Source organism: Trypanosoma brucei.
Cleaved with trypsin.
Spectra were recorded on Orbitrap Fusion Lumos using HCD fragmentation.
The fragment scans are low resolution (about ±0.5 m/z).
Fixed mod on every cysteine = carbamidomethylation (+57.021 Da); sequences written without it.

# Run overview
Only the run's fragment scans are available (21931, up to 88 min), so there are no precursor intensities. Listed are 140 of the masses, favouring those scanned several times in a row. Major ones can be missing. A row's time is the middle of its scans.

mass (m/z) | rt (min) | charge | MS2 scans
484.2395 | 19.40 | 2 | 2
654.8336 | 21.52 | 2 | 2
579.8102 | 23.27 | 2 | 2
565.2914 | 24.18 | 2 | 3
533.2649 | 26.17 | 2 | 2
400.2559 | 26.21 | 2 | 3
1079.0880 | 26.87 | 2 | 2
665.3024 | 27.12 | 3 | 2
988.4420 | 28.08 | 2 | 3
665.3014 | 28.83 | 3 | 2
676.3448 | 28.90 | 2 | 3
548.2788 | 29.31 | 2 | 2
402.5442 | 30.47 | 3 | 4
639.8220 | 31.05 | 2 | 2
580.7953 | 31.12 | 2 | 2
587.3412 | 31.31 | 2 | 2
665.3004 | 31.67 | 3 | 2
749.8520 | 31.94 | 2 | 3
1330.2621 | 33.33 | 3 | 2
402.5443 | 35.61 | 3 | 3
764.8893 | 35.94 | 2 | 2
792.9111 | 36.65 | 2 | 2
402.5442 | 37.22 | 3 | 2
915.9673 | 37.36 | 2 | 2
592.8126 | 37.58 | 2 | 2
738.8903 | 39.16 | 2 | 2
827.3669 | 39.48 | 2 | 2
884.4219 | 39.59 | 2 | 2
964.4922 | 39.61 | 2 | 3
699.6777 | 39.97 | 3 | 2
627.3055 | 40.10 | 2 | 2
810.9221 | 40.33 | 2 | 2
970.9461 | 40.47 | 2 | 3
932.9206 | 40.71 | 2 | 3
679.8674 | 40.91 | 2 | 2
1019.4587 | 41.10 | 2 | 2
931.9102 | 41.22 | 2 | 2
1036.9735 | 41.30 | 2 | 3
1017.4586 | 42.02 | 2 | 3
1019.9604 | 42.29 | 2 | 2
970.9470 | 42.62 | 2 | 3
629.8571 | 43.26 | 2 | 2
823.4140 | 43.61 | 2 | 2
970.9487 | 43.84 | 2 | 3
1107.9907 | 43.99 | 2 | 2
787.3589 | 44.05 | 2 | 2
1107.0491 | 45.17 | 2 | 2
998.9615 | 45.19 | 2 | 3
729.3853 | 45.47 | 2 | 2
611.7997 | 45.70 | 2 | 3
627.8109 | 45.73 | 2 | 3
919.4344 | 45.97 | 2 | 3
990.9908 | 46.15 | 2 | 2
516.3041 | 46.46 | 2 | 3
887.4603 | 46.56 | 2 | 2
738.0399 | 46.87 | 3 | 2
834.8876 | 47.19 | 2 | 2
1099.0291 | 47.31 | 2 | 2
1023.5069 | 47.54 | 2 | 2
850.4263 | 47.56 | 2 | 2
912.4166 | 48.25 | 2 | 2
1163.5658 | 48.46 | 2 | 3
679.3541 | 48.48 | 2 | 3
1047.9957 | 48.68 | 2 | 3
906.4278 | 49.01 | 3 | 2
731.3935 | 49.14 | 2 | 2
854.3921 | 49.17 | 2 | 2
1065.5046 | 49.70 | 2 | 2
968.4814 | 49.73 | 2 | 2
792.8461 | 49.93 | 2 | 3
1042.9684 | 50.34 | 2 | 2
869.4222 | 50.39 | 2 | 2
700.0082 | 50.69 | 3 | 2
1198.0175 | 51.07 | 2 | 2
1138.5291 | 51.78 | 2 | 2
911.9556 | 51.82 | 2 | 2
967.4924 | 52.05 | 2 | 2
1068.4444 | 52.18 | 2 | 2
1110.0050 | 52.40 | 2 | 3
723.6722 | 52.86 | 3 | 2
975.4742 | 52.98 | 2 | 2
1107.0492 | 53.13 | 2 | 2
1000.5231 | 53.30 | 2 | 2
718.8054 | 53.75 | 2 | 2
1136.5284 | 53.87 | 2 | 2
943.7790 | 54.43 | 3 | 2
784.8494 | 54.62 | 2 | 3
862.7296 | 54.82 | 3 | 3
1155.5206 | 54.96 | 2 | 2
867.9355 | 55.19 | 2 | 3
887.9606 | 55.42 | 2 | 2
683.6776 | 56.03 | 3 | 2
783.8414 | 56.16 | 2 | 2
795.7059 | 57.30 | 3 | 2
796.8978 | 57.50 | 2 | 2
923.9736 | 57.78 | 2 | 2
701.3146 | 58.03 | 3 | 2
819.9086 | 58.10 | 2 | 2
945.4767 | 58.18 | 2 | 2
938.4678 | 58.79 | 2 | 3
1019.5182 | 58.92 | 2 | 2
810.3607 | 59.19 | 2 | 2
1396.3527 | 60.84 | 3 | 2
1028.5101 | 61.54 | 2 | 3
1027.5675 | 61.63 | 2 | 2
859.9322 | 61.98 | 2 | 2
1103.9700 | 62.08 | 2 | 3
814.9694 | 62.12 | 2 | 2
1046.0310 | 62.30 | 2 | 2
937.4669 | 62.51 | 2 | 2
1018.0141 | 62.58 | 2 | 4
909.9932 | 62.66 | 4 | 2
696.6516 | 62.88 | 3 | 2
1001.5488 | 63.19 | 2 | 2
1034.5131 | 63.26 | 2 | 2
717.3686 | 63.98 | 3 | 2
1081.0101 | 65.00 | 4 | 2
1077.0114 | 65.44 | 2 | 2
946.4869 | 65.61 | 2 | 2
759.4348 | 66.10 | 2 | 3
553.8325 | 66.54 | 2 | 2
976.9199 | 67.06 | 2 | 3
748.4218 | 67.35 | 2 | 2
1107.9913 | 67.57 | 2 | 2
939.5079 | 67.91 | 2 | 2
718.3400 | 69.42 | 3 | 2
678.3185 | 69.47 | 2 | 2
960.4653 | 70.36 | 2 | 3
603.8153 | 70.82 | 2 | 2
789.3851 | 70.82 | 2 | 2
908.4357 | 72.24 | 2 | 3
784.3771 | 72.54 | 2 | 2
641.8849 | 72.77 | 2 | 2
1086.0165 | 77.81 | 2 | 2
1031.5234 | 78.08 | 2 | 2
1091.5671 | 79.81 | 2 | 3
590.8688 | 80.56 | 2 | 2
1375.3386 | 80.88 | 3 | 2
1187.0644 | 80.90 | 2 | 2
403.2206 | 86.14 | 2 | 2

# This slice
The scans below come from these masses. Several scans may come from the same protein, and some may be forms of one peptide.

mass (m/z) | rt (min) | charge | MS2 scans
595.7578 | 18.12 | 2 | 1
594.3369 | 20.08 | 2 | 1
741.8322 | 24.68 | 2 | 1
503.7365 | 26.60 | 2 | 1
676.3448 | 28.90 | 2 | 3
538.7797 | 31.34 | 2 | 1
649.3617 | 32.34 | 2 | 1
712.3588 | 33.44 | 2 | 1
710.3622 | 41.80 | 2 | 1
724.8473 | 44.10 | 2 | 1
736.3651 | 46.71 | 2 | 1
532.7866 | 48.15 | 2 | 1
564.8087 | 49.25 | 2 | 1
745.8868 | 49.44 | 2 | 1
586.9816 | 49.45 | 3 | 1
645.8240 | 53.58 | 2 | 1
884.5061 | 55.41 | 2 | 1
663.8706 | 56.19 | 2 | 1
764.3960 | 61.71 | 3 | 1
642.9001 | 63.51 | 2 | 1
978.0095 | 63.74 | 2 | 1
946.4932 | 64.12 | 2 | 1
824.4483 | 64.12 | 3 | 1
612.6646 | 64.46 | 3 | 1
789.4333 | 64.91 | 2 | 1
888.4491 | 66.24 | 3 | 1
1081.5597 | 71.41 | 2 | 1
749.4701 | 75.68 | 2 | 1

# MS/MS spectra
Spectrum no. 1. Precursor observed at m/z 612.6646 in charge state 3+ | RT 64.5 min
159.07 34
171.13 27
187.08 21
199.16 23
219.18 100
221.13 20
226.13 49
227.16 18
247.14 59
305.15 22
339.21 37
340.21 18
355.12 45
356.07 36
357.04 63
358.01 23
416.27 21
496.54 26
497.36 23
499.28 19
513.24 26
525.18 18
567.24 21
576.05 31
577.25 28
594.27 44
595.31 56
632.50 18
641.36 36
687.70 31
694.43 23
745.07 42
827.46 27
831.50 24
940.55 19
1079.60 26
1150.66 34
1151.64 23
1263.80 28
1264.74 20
Best match: VFTPQLATFHELFSAK, high
From: Tryparedoxin, putative (Tb03.48K5.910, Q582M8)
Annotation: 219.18 (a2), 247.14 (b2), 305.15 (y3), 416.27 (y7++ or y11-H2O+++), 576.05 (y10++), 632.50 (y11++), 694.43 (y6), 745.07 (y13++), 831.50 (y7), 1079.60 (y9), 1150.66 (y10), 1151.64 (y10 iso1), 1263.80 (y11), 1264.74 (y11 iso1)

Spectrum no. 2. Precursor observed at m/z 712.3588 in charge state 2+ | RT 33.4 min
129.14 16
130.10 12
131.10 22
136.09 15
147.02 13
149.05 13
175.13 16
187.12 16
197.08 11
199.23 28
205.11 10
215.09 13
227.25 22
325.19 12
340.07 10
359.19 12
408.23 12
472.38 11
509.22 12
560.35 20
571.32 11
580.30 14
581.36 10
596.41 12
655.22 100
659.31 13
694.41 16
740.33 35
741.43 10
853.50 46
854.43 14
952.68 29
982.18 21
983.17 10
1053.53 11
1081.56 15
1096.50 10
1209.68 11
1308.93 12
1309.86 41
Best match: LTQEVLCATSSSK, high
From: Uncharacterized protein (Tb04.29M18.620, Q583J5)
Annotation: 129.14 (y1-H2O), 147.02 (y1), 187.12 (a2), 197.08 (b2-H2O), 215.09 (b2), 325.19 (b3-H2O), 408.23 (y4), 472.38 (b4), 509.22 (y5), 571.32 (b5), 580.30 (y6), 596.41 (y11-H2O++), 740.33 (y7), 741.43 (y7 iso1), 853.50 (y8), 854.43 (y8 iso1), 1081.56 (y10), 1209.68 (y11)

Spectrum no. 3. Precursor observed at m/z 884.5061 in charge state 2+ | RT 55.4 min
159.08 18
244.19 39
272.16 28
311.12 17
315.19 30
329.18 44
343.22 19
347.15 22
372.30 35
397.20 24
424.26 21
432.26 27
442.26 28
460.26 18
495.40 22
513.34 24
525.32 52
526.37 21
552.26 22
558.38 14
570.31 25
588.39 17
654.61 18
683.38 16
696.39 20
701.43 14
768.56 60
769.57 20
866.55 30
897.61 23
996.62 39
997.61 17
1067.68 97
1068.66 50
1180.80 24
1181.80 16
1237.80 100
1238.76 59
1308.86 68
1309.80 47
Best match: STTGLAGIAVEPLWKPK, high
From: Uncharacterized protein (Tb10.70.3150, Q38BI7)
Annotation: 159.08 (immonium W), 244.19 (y2), 272.16 (b3-H2O), 329.18 (b4-H2O), 347.15 (b4), 372.30 (y3), 432.26 (a5), 442.26 (b5-H2O), 460.26 (b5), 513.34 (b6-H2O), 558.38 (y4), 570.31 (b7-H2O), 588.39 (b7), 683.38 (b8-H2O), 701.43 (b8), 768.56 (y6), 769.57 (y6 iso1), 897.61 (y7), 996.62 (y8), 997.61 (y8 iso1), 1067.68 (y9), 1068.66 (y9 iso1), 1180.80 (y10), 1181.80 (y10 iso1), 1237.80 (y11), 1238.76 (y11 iso1), 1308.86 (y12), 1309.80 (y12 iso1)

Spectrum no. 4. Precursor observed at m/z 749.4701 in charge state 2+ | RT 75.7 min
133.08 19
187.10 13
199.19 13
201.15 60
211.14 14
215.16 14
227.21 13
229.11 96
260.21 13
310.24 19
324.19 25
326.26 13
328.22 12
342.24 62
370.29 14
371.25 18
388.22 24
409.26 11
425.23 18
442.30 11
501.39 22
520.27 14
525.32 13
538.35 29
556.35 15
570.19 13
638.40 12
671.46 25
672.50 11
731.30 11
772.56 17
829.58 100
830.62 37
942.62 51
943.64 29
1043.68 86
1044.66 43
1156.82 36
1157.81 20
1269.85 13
Best match: EVLLTIGTGLLQLK, high
From: Protein-serine/threonine kinase (TB927.1.1000, Q4GZB8)
Annotation: 201.15 (a2), 211.14 (b2-H2O), 229.11 (b2), 260.21 (y2), 324.19 (b3-H2O), 342.24 (b3), 370.29 (y3-H2O), 371.25 (y3-NH3), 388.22 (y3), 501.39 (y4), 538.35 (b5-H2O), 556.35 (b5), 671.46 (y6), 672.50 (y6 iso1), 772.56 (y7), 829.58 (y8), 830.62 (y8 iso1), 942.62 (y9), 943.64 (y9 iso1), 1043.68 (y10), 1044.66 (y10 iso1), 1156.82 (y11), 1157.81 (y11 iso1), 1269.85 (y12)

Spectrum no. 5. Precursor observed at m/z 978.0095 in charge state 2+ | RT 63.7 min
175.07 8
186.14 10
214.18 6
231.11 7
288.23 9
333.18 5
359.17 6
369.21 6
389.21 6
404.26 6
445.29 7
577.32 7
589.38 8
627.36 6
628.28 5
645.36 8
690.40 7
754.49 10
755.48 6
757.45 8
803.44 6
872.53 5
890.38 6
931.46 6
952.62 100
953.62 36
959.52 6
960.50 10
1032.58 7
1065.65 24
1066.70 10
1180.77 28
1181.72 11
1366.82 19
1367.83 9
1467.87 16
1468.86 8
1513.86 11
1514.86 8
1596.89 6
Best match: VMGAETWDIPTPVLAAQR, high
From: Uncharacterized protein (Tb07.21H15.440, Q57XR9)
Annotation: 175.07 (y1), 214.18 (b2-NH3), 231.11 (b2), 288.23 (b3), 359.17 (b4), 445.29 (y4), 589.38 (b6), 754.49 (y7), 755.48 (y7 iso1), 757.45 (b7-H2O), 872.53 (b8-H2O), 890.38 (b8), 952.62 (y9), 953.62 (y9 iso1), 1065.65 (y10), 1066.70 (y10 iso1), 1180.77 (y11), 1181.72 (y11 iso1), 1366.82 (y12), 1367.83 (y12 iso1), 1467.87 (y13), 1468.86 (y13 iso1), 1596.89 (y14)

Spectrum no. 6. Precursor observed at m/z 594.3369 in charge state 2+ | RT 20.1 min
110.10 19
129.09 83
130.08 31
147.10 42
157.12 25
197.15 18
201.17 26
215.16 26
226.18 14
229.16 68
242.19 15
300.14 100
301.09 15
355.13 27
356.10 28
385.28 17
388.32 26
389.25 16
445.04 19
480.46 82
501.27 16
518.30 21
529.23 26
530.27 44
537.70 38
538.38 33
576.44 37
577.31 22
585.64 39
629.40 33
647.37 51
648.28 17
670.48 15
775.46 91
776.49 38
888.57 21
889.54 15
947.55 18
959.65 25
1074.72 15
Best match: LDAIKEENKK, high
From: CAAX prenyl protease (Tb09.211.0680, Q38E89)
Annotation: 129.09 (y1-H2O), 147.10 (y1), 201.17 (a2), 229.16 (b2), 300.14 (b3), 385.28 (a4), 388.32 (y6++), 389.25 (y3), 445.04 (y7++), 480.46 (y8++), 501.27 (y4-NH3), 518.30 (y4), 537.70 (y9++), 585.64 (p-H2O++), 647.37 (y5), 648.28 (y5 iso1), 670.48 (b6), 775.46 (y6), 776.49 (y6 iso1), 888.57 (y7), 889.54 (y7 iso1), 959.65 (y8), 1074.72 (y9)

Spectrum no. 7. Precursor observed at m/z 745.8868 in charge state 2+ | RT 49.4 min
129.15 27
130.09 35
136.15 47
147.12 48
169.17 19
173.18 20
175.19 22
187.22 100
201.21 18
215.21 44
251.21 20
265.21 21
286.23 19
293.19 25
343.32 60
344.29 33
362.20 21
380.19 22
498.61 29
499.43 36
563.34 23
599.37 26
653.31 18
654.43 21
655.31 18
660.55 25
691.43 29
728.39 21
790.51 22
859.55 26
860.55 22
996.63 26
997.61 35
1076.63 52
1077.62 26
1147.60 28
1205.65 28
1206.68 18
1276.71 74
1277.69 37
Best match: TIAEGNDVQQFLR, high
From: Uncharacterized protein (Tb07.27E10.330, Q57ZH8)
Annotation: 175.19 (y1), 187.22 (a2), 215.21 (b2), 286.23 (b3), 563.34 (y4), 691.43 (y5), 790.51 (y6), 1076.63 (y9), 1077.62 (y9 iso1), 1205.65 (y10), 1206.68 (y10 iso1), 1276.71 (y11), 1277.69 (y11 iso1)

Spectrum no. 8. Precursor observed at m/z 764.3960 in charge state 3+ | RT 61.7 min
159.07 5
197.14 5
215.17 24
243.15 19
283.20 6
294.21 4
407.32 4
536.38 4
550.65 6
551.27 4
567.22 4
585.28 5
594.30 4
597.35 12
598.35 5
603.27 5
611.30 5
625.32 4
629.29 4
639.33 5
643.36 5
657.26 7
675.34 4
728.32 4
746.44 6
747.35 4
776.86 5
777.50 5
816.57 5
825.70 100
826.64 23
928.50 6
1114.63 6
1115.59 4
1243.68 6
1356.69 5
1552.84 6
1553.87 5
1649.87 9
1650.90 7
Best match: ELVGGSVPPVLEWSEDHSVVR, fairly high
From: Uncharacterized protein (Tb04.29M18.620, Q583J5)
Annotation: 159.07 (immonium W), 215.17 (a2), 243.15 (b2), 597.35 (y5), 598.35 (y5 iso1), 728.32 (y12++), 776.86 (y13++), 816.57 (y14-H2O++), 825.70 (y14++), 928.50 (y8), 1114.63 (y9), 1115.59 (y9 iso1), 1243.68 (y10), 1356.69 (y11), 1552.84 (y13), 1553.87 (y13 iso1), 1649.87 (y14), 1650.90 (y14 iso1)

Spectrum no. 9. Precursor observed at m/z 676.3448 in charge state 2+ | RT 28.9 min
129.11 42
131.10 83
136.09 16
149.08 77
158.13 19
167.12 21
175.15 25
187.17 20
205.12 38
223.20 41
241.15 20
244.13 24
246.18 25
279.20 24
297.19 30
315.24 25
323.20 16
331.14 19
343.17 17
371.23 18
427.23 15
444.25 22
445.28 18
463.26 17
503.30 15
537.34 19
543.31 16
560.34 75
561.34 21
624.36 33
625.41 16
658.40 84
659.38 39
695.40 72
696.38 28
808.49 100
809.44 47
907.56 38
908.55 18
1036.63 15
Best match: LSNEVIASSSSTR at M+1, fairly high
From: Uncharacterized protein (Tb04.29M18.620, Q583J5)
Annotation: 158.13 (y1-NH3), 175.15 (y1), 297.19 (b3-H2O), 315.24 (b3), 427.23 (b4-NH3), 444.25 (b4), 537.34 (y5), 543.31 (b5), 624.36 (y6), 625.41 (y6 iso1), 695.40 (y7), 696.38 (y7 iso1), 808.49 (y8), 809.44 (y8 iso1), 907.56 (y9), 908.55 (y9 iso1), 1036.63 (y10)

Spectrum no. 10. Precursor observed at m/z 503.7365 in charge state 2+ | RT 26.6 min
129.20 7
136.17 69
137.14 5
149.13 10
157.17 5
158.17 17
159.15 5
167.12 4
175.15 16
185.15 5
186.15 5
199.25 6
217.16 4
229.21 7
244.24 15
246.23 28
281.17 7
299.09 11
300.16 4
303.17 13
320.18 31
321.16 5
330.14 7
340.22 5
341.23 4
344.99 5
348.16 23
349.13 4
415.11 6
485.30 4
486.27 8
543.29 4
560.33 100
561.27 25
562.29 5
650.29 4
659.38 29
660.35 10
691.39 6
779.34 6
Best match: TDMENIQR, low
From: Uncharacterized protein (Tb05.27M3.250, Q57Z73), if the peptide is right
Annotation: 157.17 (y1-H2O), 158.17 (y1-NH3), 175.15 (y1), 199.25 (b2-H2O), 217.16 (b2), 303.17 (y2), 320.18 (a3), 330.14 (b3-H2O), 348.16 (b3), 659.38 (y5), 660.35 (y5 iso1)

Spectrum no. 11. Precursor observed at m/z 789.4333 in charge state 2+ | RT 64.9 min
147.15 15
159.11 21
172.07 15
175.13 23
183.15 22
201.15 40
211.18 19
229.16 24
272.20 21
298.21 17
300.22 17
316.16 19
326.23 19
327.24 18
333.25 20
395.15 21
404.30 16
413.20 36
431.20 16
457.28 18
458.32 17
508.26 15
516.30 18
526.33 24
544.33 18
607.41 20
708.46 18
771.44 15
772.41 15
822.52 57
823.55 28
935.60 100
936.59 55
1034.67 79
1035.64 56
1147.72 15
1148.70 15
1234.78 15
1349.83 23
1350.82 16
Best match: EVDSLVLNTTLAFR, high
From: RNA-editing ligase 1, mitochondrial (REL1, P86927)
Annotation: 175.13 (y1), 201.15 (a2), 211.18 (b2-H2O), 229.16 (b2), 316.16 (a3), 326.23 (b3-H2O), 413.20 (b4-H2O), 431.20 (b4), 516.30 (a5), 526.33 (b5-H2O), 544.33 (b5), 607.41 (y5), 708.46 (y6), 822.52 (y7), 823.55 (y7 iso1), 935.60 (y8), 936.59 (y8 iso1), 1034.67 (y9), 1035.64 (y9 iso1), 1147.72 (y10), 1234.78 (y11), 1349.83 (y12), 1350.82 (y12 iso1)

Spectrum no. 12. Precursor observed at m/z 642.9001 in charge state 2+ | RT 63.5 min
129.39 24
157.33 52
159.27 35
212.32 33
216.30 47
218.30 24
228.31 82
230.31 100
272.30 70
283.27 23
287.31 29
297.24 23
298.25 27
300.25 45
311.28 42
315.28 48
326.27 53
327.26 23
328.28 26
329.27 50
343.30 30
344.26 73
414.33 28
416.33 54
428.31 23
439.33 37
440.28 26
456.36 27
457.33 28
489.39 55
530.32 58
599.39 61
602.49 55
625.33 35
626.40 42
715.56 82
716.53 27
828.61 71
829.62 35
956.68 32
Best match: VGATQLLISALAK, high
From: Uncharacterized protein (Tb07.8P12.850, Q57TZ8)
Annotation: 218.30 (y2), 228.31 (b3), 311.28 (b4-H2O), 329.27 (b4), 439.33 (b5-H2O), 457.33 (b5), 489.39 (y5), 602.49 (y6), 715.56 (y7), 716.53 (y7 iso1), 828.61 (y8), 829.62 (y8 iso1), 956.68 (y9)

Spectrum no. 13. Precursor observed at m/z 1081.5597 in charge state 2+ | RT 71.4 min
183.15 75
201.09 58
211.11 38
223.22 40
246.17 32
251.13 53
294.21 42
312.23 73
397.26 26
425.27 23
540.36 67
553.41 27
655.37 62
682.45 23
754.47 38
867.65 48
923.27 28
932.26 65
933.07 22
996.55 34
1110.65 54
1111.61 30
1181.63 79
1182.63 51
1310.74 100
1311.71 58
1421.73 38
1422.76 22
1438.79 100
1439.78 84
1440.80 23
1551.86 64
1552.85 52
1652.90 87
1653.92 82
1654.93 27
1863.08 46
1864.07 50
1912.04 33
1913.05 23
Best match: EAVPITLQEANELVDTYTR, high
From: Uncharacterized protein (Tb06.4M18.830, Q584R8)
Annotation: 183.15 (b2-H2O), 201.09 (b2), 397.26 (b4), 540.36 (y4), 655.37 (y5), 754.47 (y6), 867.65 (y7), 923.27 (y16-H2O++), 932.26 (y16++), 996.55 (y8), 1110.65 (y9), 1111.61 (y9 iso1), 1181.63 (y10), 1182.63 (y10 iso1), 1310.74 (y11), 1311.71 (y11 iso1), 1438.79 (y12), 1439.78 (y12 iso1), 1551.86 (y13), 1552.85 (y13 iso1), 1652.90 (y14), 1653.92 (y14 iso1), 1863.08 (y16), 1864.07 (y16 iso1)

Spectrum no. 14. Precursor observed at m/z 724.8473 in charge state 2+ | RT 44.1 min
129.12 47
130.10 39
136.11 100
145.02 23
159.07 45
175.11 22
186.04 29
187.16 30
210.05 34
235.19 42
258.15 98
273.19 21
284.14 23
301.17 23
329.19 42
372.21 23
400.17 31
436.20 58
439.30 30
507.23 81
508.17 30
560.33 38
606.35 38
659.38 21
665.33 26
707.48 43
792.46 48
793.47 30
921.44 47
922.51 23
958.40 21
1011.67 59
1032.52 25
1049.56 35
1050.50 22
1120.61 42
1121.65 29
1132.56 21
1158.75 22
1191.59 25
Best match: SGLAAQEWVACEK, high
From: RNA-editing ligase 1, mitochondrial (REL1, P86927)
Annotation: 129.12 (y1-H2O), 145.02 (b2), 159.07 (immonium W), 258.15 (b3), 301.17 (a4), 329.19 (b4), 372.21 (a5), 400.17 (b5), 436.20 (y3), 507.23 (y4), 508.17 (y4 iso1), 606.35 (y5), 792.46 (y6), 793.47 (y6 iso1), 921.44 (y7), 922.51 (y7 iso1), 1032.52 (y8-NH3), 1049.56 (y8), 1050.50 (y8 iso1), 1120.61 (y9), 1121.65 (y9 iso1), 1191.59 (y10)

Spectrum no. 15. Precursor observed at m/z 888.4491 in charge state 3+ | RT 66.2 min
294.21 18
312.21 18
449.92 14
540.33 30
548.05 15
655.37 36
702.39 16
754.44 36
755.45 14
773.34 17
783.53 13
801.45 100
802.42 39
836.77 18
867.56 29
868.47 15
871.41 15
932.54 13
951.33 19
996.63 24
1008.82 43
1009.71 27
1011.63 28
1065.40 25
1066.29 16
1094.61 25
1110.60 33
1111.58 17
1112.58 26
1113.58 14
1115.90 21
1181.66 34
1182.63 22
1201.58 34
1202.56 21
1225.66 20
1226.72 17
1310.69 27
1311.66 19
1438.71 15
Relative to scan 13, this peptide measures about 501.22 Da heavier. Shared peaks include scan 13's y5, y6, y7, y8, y9, y10, y11 and y12. Shifted by that mass: that scan's b2 to 702.39 (b6 here).
Best match: ESEREAVPITLQEANELVDTYTR, high
From: Uncharacterized protein (Tb06.4M18.830, Q584R8)
Annotation: 449.92 (b8++), 540.33 (y4), 655.37 (y5), 702.39 (b6), 754.44 (y6), 755.45 (y6 iso1), 801.45 (b7), 802.42 (b7 iso1), 867.56 (y7), 868.47 (y7 iso1), 996.63 (y8), 1011.63 (b9), 1094.61 (b10-H2O), 1110.60 (y9), 1111.58 (y9 iso1), 1112.58 (b10), 1113.58 (b10 iso1), 1181.66 (y10), 1182.63 (y10 iso1), 1225.66 (b11), 1226.72 (b11 iso1), 1310.69 (y11), 1311.66 (y11 iso1), 1438.71 (y12)

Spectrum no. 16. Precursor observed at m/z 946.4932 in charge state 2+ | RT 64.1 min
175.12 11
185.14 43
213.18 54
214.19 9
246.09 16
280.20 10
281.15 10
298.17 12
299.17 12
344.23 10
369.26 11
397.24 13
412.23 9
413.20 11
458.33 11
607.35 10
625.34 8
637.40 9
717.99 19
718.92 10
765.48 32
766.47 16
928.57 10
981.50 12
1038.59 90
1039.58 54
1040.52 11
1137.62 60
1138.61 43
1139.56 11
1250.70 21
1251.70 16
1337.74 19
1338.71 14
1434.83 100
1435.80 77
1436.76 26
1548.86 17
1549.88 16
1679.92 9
Best match: VLMNPSLVGTDQWYLR, high
From: Uncharacterized protein (Tb06.4M18.830, Q584R8)
Annotation: 175.12 (y1), 185.14 (a2), 213.18 (b2), 344.23 (b3), 458.33 (b4), 625.34 (b6-NH3), 637.40 (y4), 717.99 (y12++), 765.48 (y5), 766.47 (y5 iso1), 981.50 (y7), 1038.59 (y8), 1039.58 (y8 iso1), 1137.62 (y9), 1138.61 (y9 iso1), 1250.70 (y10), 1251.70 (y10 iso1), 1337.74 (y11), 1338.71 (y11 iso1), 1434.83 (y12), 1435.80 (y12 iso1), 1548.86 (y13), 1549.88 (y13 iso1), 1679.92 (y14)

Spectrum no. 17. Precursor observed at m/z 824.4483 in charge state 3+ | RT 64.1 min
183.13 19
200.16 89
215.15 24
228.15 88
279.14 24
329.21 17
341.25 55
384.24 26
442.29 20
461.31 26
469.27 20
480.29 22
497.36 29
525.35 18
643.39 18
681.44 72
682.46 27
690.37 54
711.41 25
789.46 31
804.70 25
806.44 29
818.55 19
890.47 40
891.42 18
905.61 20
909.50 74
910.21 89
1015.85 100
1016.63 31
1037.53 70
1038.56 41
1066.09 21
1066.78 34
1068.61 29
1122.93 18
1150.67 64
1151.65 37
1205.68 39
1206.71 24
Best match: NLLTPDPLFAALHYSHPPLAQR, fairly high
From: CAAX prenyl protease (Tb09.211.0680, Q38E89)
Annotation: 200.16 (a2), 228.15 (b2), 341.25 (b3), 442.29 (b4), 469.27 (y4-H2O), 681.44 (y6), 682.46 (y6 iso1), 711.41 (y19+++), 804.70 (y14++), 905.61 (y8), 909.50 (y16++), 1015.85 (y18++), 1066.09 (y19++), 1068.61 (y9), 1122.93 (y20++), 1205.68 (y10), 1206.71 (y10 iso1)

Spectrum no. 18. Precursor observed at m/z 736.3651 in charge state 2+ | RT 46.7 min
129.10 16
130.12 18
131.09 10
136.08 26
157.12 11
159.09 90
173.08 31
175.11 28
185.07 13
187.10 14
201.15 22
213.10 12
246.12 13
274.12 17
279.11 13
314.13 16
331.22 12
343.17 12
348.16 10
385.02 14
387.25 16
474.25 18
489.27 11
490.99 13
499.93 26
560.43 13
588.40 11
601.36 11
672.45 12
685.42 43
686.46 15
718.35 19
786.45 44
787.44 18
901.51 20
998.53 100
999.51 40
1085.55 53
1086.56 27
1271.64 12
Best match: SLWSPDTPVAQDR, high
From: Uncharacterized protein (Tb11.02.5670, Q384N9)
Annotation: 157.12 (y1-H2O), 159.09 (immonium W), 173.08 (a2), 175.11 (y1), 201.15 (b2), 343.17 (y6++), 387.25 (b3), 474.25 (b4), 489.27 (y4), 490.99 (y9-H2O++), 499.93 (y9++), 588.40 (y5), 685.42 (y6), 686.46 (y6 iso1), 786.45 (y7), 787.44 (b7), 901.51 (y8), 998.53 (y9), 999.51 (y9 iso1), 1085.55 (y10), 1086.56 (y10 iso1), 1271.64 (y11)

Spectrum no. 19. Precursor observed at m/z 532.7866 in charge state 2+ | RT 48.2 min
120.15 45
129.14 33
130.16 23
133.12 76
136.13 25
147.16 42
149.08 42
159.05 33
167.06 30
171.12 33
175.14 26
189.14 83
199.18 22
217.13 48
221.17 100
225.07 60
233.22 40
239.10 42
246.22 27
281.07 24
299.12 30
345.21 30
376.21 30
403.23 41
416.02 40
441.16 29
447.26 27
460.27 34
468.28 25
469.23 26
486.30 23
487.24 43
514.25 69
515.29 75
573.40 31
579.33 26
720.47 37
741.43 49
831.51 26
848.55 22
Best match: SEQFLDVVK, high
From: Protein-serine/threonine kinase (TB927.1.1000, Q4GZB8)
Annotation: 120.15 (immonium F), 129.14 (y1-H2O), 147.16 (y1), 189.14 (a2), 199.18 (b2-H2O), 217.13 (b2), 246.22 (y2), 345.21 (b3 or y3), 460.27 (y4), 573.40 (y5), 720.47 (y6), 831.51 (y7-NH3), 848.55 (y7)

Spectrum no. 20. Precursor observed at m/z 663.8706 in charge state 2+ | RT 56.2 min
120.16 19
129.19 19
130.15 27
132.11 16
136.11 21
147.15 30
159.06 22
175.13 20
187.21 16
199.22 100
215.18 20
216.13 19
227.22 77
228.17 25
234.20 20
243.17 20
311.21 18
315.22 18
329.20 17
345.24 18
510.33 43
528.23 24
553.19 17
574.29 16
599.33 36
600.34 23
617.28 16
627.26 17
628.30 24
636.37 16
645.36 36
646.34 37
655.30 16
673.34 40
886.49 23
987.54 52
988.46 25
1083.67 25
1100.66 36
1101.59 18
Best match: LLITNVYFESK, high
From: RNA-editing ligase 1, mitochondrial (REL1, P86927)
Annotation: 120.16 (immonium F), 129.19 (y1-H2O), 130.15 (y1-NH3), 136.11 (immonium Y), 147.15 (y1), 199.22 (a2), 227.22 (b2), 234.20 (y2), 345.24 (y3-H2O), 510.33 (y4), 636.37 (b6-H2O), 673.34 (y5), 886.49 (y7), 987.54 (y8), 988.46 (y8 iso1), 1083.67 (y9-NH3), 1100.66 (y9), 1101.59 (y9 iso1)

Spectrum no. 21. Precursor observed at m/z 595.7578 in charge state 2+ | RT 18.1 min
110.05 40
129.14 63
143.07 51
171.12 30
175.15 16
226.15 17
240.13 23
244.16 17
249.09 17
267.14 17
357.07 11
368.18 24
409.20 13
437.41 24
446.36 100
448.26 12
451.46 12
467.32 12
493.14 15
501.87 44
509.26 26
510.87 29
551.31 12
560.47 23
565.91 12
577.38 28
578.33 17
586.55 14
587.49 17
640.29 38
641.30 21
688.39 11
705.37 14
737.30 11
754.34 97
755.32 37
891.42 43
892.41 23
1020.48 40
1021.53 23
Best match: AVEHNMCSSR, high
From: Uncharacterized protein (Tb07.8P12.850, Q57TZ8)
Annotation: 110.05 (immonium H), 143.07 (a2), 171.12 (b2), 175.15 (y1), 244.16 (y2-H2O), 409.20 (a4), 437.41 (y7-H2O++ or b4), 446.36 (y7++), 501.87 (y8-H2O++), 509.26 (y4), 510.87 (y8++), 551.31 (b5), 560.47 (y9++), 640.29 (y5), 641.30 (y5 iso1), 737.30 (y6-NH3), 754.34 (y6), 755.32 (y6 iso1), 891.42 (y7), 892.41 (y7 iso1), 1020.48 (y8), 1021.53 (y8 iso1)

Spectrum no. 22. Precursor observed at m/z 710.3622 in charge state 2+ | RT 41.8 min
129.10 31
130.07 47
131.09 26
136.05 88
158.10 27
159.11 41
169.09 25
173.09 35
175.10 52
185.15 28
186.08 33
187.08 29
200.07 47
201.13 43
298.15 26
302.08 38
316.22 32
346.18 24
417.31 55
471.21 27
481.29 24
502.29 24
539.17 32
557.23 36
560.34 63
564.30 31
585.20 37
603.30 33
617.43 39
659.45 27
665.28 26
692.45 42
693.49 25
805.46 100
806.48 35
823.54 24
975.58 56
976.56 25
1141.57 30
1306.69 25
Best match: ISDEGLGMTVAQAK, high
From: Protein-serine/threonine kinase (TB927.1.1000, Q4GZB8)
Annotation: 129.10 (y1-H2O), 173.09 (a2), 298.15 (b3-H2O), 316.22 (b3), 346.18 (y3), 417.31 (y4), 502.29 (b5), 617.43 (y6), 805.46 (y8), 806.48 (y8 iso1), 975.58 (y10), 976.56 (y10 iso1), 1306.69 (y13)

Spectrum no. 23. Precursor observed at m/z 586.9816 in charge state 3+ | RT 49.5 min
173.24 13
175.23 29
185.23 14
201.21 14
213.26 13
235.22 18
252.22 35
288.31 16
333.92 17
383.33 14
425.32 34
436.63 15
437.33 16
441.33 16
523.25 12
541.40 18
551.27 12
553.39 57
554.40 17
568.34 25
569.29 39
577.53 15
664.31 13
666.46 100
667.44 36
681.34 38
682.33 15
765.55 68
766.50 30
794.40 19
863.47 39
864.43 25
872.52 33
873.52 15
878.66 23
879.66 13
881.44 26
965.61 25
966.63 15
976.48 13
Best match: NHNAEDLSLVLQHIR, high
From: Uncharacterized protein (Tb06.4M18.830, Q584R8)
Annotation: 175.23 (y1), 213.26 (y3++), 235.22 (b2-NH3), 252.22 (b2), 288.31 (y2), 333.92 (y5++), 383.33 (y6++), 425.32 (y3), 437.33 (b4), 441.33 (b8++), 553.39 (y4), 554.40 (y4 iso1), 664.31 (b6-NH3), 666.46 (y5), 667.44 (y5 iso1), 681.34 (b6), 682.33 (b6 iso1), 765.55 (y6), 766.50 (y6 iso1), 794.40 (b7), 863.47 (b8-H2O), 864.43 (b8-H2O iso1), 878.66 (y7), 879.66 (y7 iso1), 881.44 (b8), 965.61 (y8), 966.63 (y8 iso1), 976.48 (b9-H2O)

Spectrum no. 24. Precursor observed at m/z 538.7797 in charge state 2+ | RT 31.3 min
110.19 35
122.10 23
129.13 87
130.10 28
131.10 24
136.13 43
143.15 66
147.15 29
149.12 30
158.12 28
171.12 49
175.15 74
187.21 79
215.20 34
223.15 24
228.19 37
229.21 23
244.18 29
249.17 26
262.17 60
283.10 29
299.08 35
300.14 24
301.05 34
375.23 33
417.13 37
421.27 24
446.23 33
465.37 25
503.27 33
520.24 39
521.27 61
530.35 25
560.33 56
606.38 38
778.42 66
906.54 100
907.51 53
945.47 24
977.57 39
Best match: VAGAGDNAFVR, high
From: RNA editing complex protein MP67 (Tb10.70.1750, Q38B71)
Annotation: 143.15 (a2), 158.12 (y1-NH3), 171.12 (b2), 175.15 (y1), 228.19 (b3), 299.08 (b4), 421.27 (y3), 606.38 (y5), 778.42 (y7), 906.54 (y9), 907.51 (y9 iso1), 977.57 (y10)

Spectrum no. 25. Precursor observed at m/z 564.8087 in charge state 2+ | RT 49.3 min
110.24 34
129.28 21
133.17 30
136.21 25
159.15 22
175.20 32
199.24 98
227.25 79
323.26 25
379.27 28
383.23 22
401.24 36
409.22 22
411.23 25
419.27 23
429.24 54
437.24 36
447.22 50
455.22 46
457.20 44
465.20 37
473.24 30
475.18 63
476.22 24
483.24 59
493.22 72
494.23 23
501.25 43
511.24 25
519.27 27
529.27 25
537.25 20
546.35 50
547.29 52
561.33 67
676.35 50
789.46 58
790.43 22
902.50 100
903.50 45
Best match: ILLLDCPER, high
From: Uncharacterized protein (Tb07.8P12.850, Q57TZ8)
Annotation: 175.20 (y1), 199.24 (a2), 227.25 (b2), 323.26 (b3-NH3), 383.23 (y3-H2O), 401.24 (y3), 561.33 (y4), 676.35 (y5), 789.46 (y6), 790.43 (y6 iso1), 902.50 (y7), 903.50 (y7 iso1)

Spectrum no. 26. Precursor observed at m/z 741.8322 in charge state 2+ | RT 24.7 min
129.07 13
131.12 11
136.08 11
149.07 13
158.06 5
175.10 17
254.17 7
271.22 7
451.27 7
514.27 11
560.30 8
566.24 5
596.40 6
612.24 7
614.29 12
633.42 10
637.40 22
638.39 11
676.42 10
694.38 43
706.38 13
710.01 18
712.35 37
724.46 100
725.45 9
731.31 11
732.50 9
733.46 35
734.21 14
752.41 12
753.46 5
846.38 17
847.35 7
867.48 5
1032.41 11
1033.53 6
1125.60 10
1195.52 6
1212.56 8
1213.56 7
Best match: NRSEEDDGEYIR, high
From: Uncharacterized protein (Tb04.29M18.620, Q583J5)
Annotation: 136.08 (immonium Y), 158.06 (y1-NH3), 175.10 (y1), 254.17 (b2-NH3), 451.27 (y3), 637.40 (y5), 638.39 (y5 iso1), 731.31 (b6), 752.41 (y6), 753.46 (y6 iso1), 846.38 (b7), 847.35 (b7 iso1), 867.48 (y7), 1032.41 (b9), 1033.53 (b9 iso1), 1125.60 (y9), 1212.56 (y10), 1213.56 (y10 iso1)

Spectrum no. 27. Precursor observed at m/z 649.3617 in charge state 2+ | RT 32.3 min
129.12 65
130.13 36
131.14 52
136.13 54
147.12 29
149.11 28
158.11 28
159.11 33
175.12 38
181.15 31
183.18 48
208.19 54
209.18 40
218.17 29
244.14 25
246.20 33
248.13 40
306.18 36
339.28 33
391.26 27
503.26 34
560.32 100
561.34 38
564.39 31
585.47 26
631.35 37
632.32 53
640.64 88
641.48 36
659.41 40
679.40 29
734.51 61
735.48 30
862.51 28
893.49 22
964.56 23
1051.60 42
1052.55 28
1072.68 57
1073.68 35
Best match: QPPLQSSSLAAAK, high
From: RNA editing complex protein MP67 (Tb10.70.1750, Q38B71)
Annotation: 129.12 (y1-H2O), 147.12 (y1), 208.19 (b2-H2O), 218.17 (y2), 306.18 (b3-NH3), 560.32 (y6), 561.34 (y6 iso1), 564.39 (b5), 585.47 (y12++), 640.64 (p-H2O++), 734.51 (y8), 735.48 (y8 iso1), 862.51 (y9), 1072.68 (y11), 1073.68 (y11 iso1)

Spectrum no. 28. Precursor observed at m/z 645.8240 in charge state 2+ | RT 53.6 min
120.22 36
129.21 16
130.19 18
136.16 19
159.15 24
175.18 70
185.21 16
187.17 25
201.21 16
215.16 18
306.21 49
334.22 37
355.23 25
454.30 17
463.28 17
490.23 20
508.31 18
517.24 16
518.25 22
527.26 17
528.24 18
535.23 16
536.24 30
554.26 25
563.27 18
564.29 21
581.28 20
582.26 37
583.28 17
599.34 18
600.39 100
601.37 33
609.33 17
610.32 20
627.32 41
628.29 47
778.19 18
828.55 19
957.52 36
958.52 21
Best match: FWELDPEQVK, low
From: Uncharacterized protein (Tb10.70.3150, Q38BI7), if the peptide is right
Annotation: 129.21 (y1-H2O), 130.19 (y1-NH3), 159.15 (immonium W), 306.21 (a2), 334.22 (b2), 463.28 (b3), 600.39 (y5), 601.37 (y5 iso1), 828.55 (y7), 957.52 (y8), 958.52 (y8 iso1)

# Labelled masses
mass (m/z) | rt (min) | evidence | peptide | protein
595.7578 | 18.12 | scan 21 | AVEHNMCSSR | Tb07.8P12.850
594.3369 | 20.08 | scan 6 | LDAIKEENKK | CAAX prenyl protease (Q38E89)
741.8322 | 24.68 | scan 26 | NRSEEDDGEYIR | Tb04.29M18.620
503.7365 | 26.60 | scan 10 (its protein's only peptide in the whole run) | TDMENIQR (uncertain) | Tb05.27M3.250, if the peptide is right (rests on one peptide)
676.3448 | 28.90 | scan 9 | LSNEVIASSSSTR at M+1 | Tb04.29M18.620
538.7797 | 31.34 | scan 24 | VAGAGDNAFVR | RNA editing complex protein MP67 (Q38B71)
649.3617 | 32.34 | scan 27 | QPPLQSSSLAAAK | RNA editing complex protein MP67 (Q38B71)
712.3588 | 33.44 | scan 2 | LTQEVLCATSSSK | Tb04.29M18.620
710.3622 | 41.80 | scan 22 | ISDEGLGMTVAQAK | Protein-serine/threonine kinase (Q4GZB8)
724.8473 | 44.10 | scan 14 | SGLAAQEWVACEK | REL1
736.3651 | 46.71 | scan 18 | SLWSPDTPVAQDR | Uncharacterized protein (Q384N9)
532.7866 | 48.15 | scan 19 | SEQFLDVVK | Protein-serine/threonine kinase (Q4GZB8)
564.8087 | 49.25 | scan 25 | ILLLDCPER | Tb07.8P12.850
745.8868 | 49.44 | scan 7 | TIAEGNDVQQFLR | Tb07.27E10.330
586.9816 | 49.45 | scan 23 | NHNAEDLSLVLQHIR | Tb06.4M18.830
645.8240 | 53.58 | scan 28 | FWELDPEQVK (uncertain) | Uncharacterized protein (Q38BI7), if the peptide is right
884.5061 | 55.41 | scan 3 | STTGLAGIAVEPLWKPK | Uncharacterized protein (Q38BI7)
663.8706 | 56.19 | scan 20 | LLITNVYFESK | REL1
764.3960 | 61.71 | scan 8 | ELVGGSVPPVLEWSEDHSVVR | Tb04.29M18.620
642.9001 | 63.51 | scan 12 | VGATQLLISALAK | Tb07.8P12.850
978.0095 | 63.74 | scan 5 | VMGAETWDIPTPVLAAQR | Tb07.21H15.440
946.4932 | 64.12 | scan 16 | VLMNPSLVGTDQWYLR | Tb06.4M18.830
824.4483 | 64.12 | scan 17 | NLLTPDPLFAALHYSHPPLAQR | CAAX prenyl protease (Q38E89)
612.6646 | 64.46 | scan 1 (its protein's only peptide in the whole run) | VFTPQLATFHELFSAK | Tb03.48K5.910 (rests on one peptide)
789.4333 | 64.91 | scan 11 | EVDSLVLNTTLAFR | REL1
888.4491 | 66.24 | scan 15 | ESEREAVPITLQEANELVDTYTR | Tb06.4M18.830
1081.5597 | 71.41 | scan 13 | EAVPITLQEANELVDTYTR | Tb06.4M18.830
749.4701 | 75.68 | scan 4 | EVLLTIGTGLLQLK | Protein-serine/threonine kinase (Q4GZB8)

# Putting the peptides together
- Scans 2, 8, 9 and 26: 4 peptides of Uncharacterized protein (Tb04.29M18.620, Q583J5). These scans cover residues 162-195, 605-616 and 802-814 of its 831 residues.
- Scans 4, 19 and 22: 3 peptides of Protein-serine/threonine kinase (TB927.1.1000, Q4GZB8). These scans cover residues 135-143, 153-166 and 337-350 of its 420 residues.
- Scans 6 and 17: 2 peptides of CAAX prenyl protease (Tb09.211.0680, Q38E89). These scans cover residues 394-425 of its 427 residues.
- Scans 11, 14 and 20: 3 peptides of RNA-editing ligase 1, mitochondrial (REL1, P86927). These scans cover residues 75-87, 410-423 and 425-435 of its 469 residues.
- Scans 12, 21 and 25: 3 peptides of Uncharacterized protein (Tb07.8P12.850, Q57TZ8). These scans cover residues 105-117, 267-275 and 696-705 of its 773 residues.
- Scans 13, 15, 16 and 23: 4 peptides of Uncharacterized protein (Tb06.4M18.830, Q584R8). These scans cover residues 55-92 and 618-633 of its 721 residues.
- Scans 24 and 27: 2 peptides of RNA editing complex protein MP67 (Tb10.70.1750, Q38B71). These scans cover residues 182-192 and 393-405 of its 596 residues.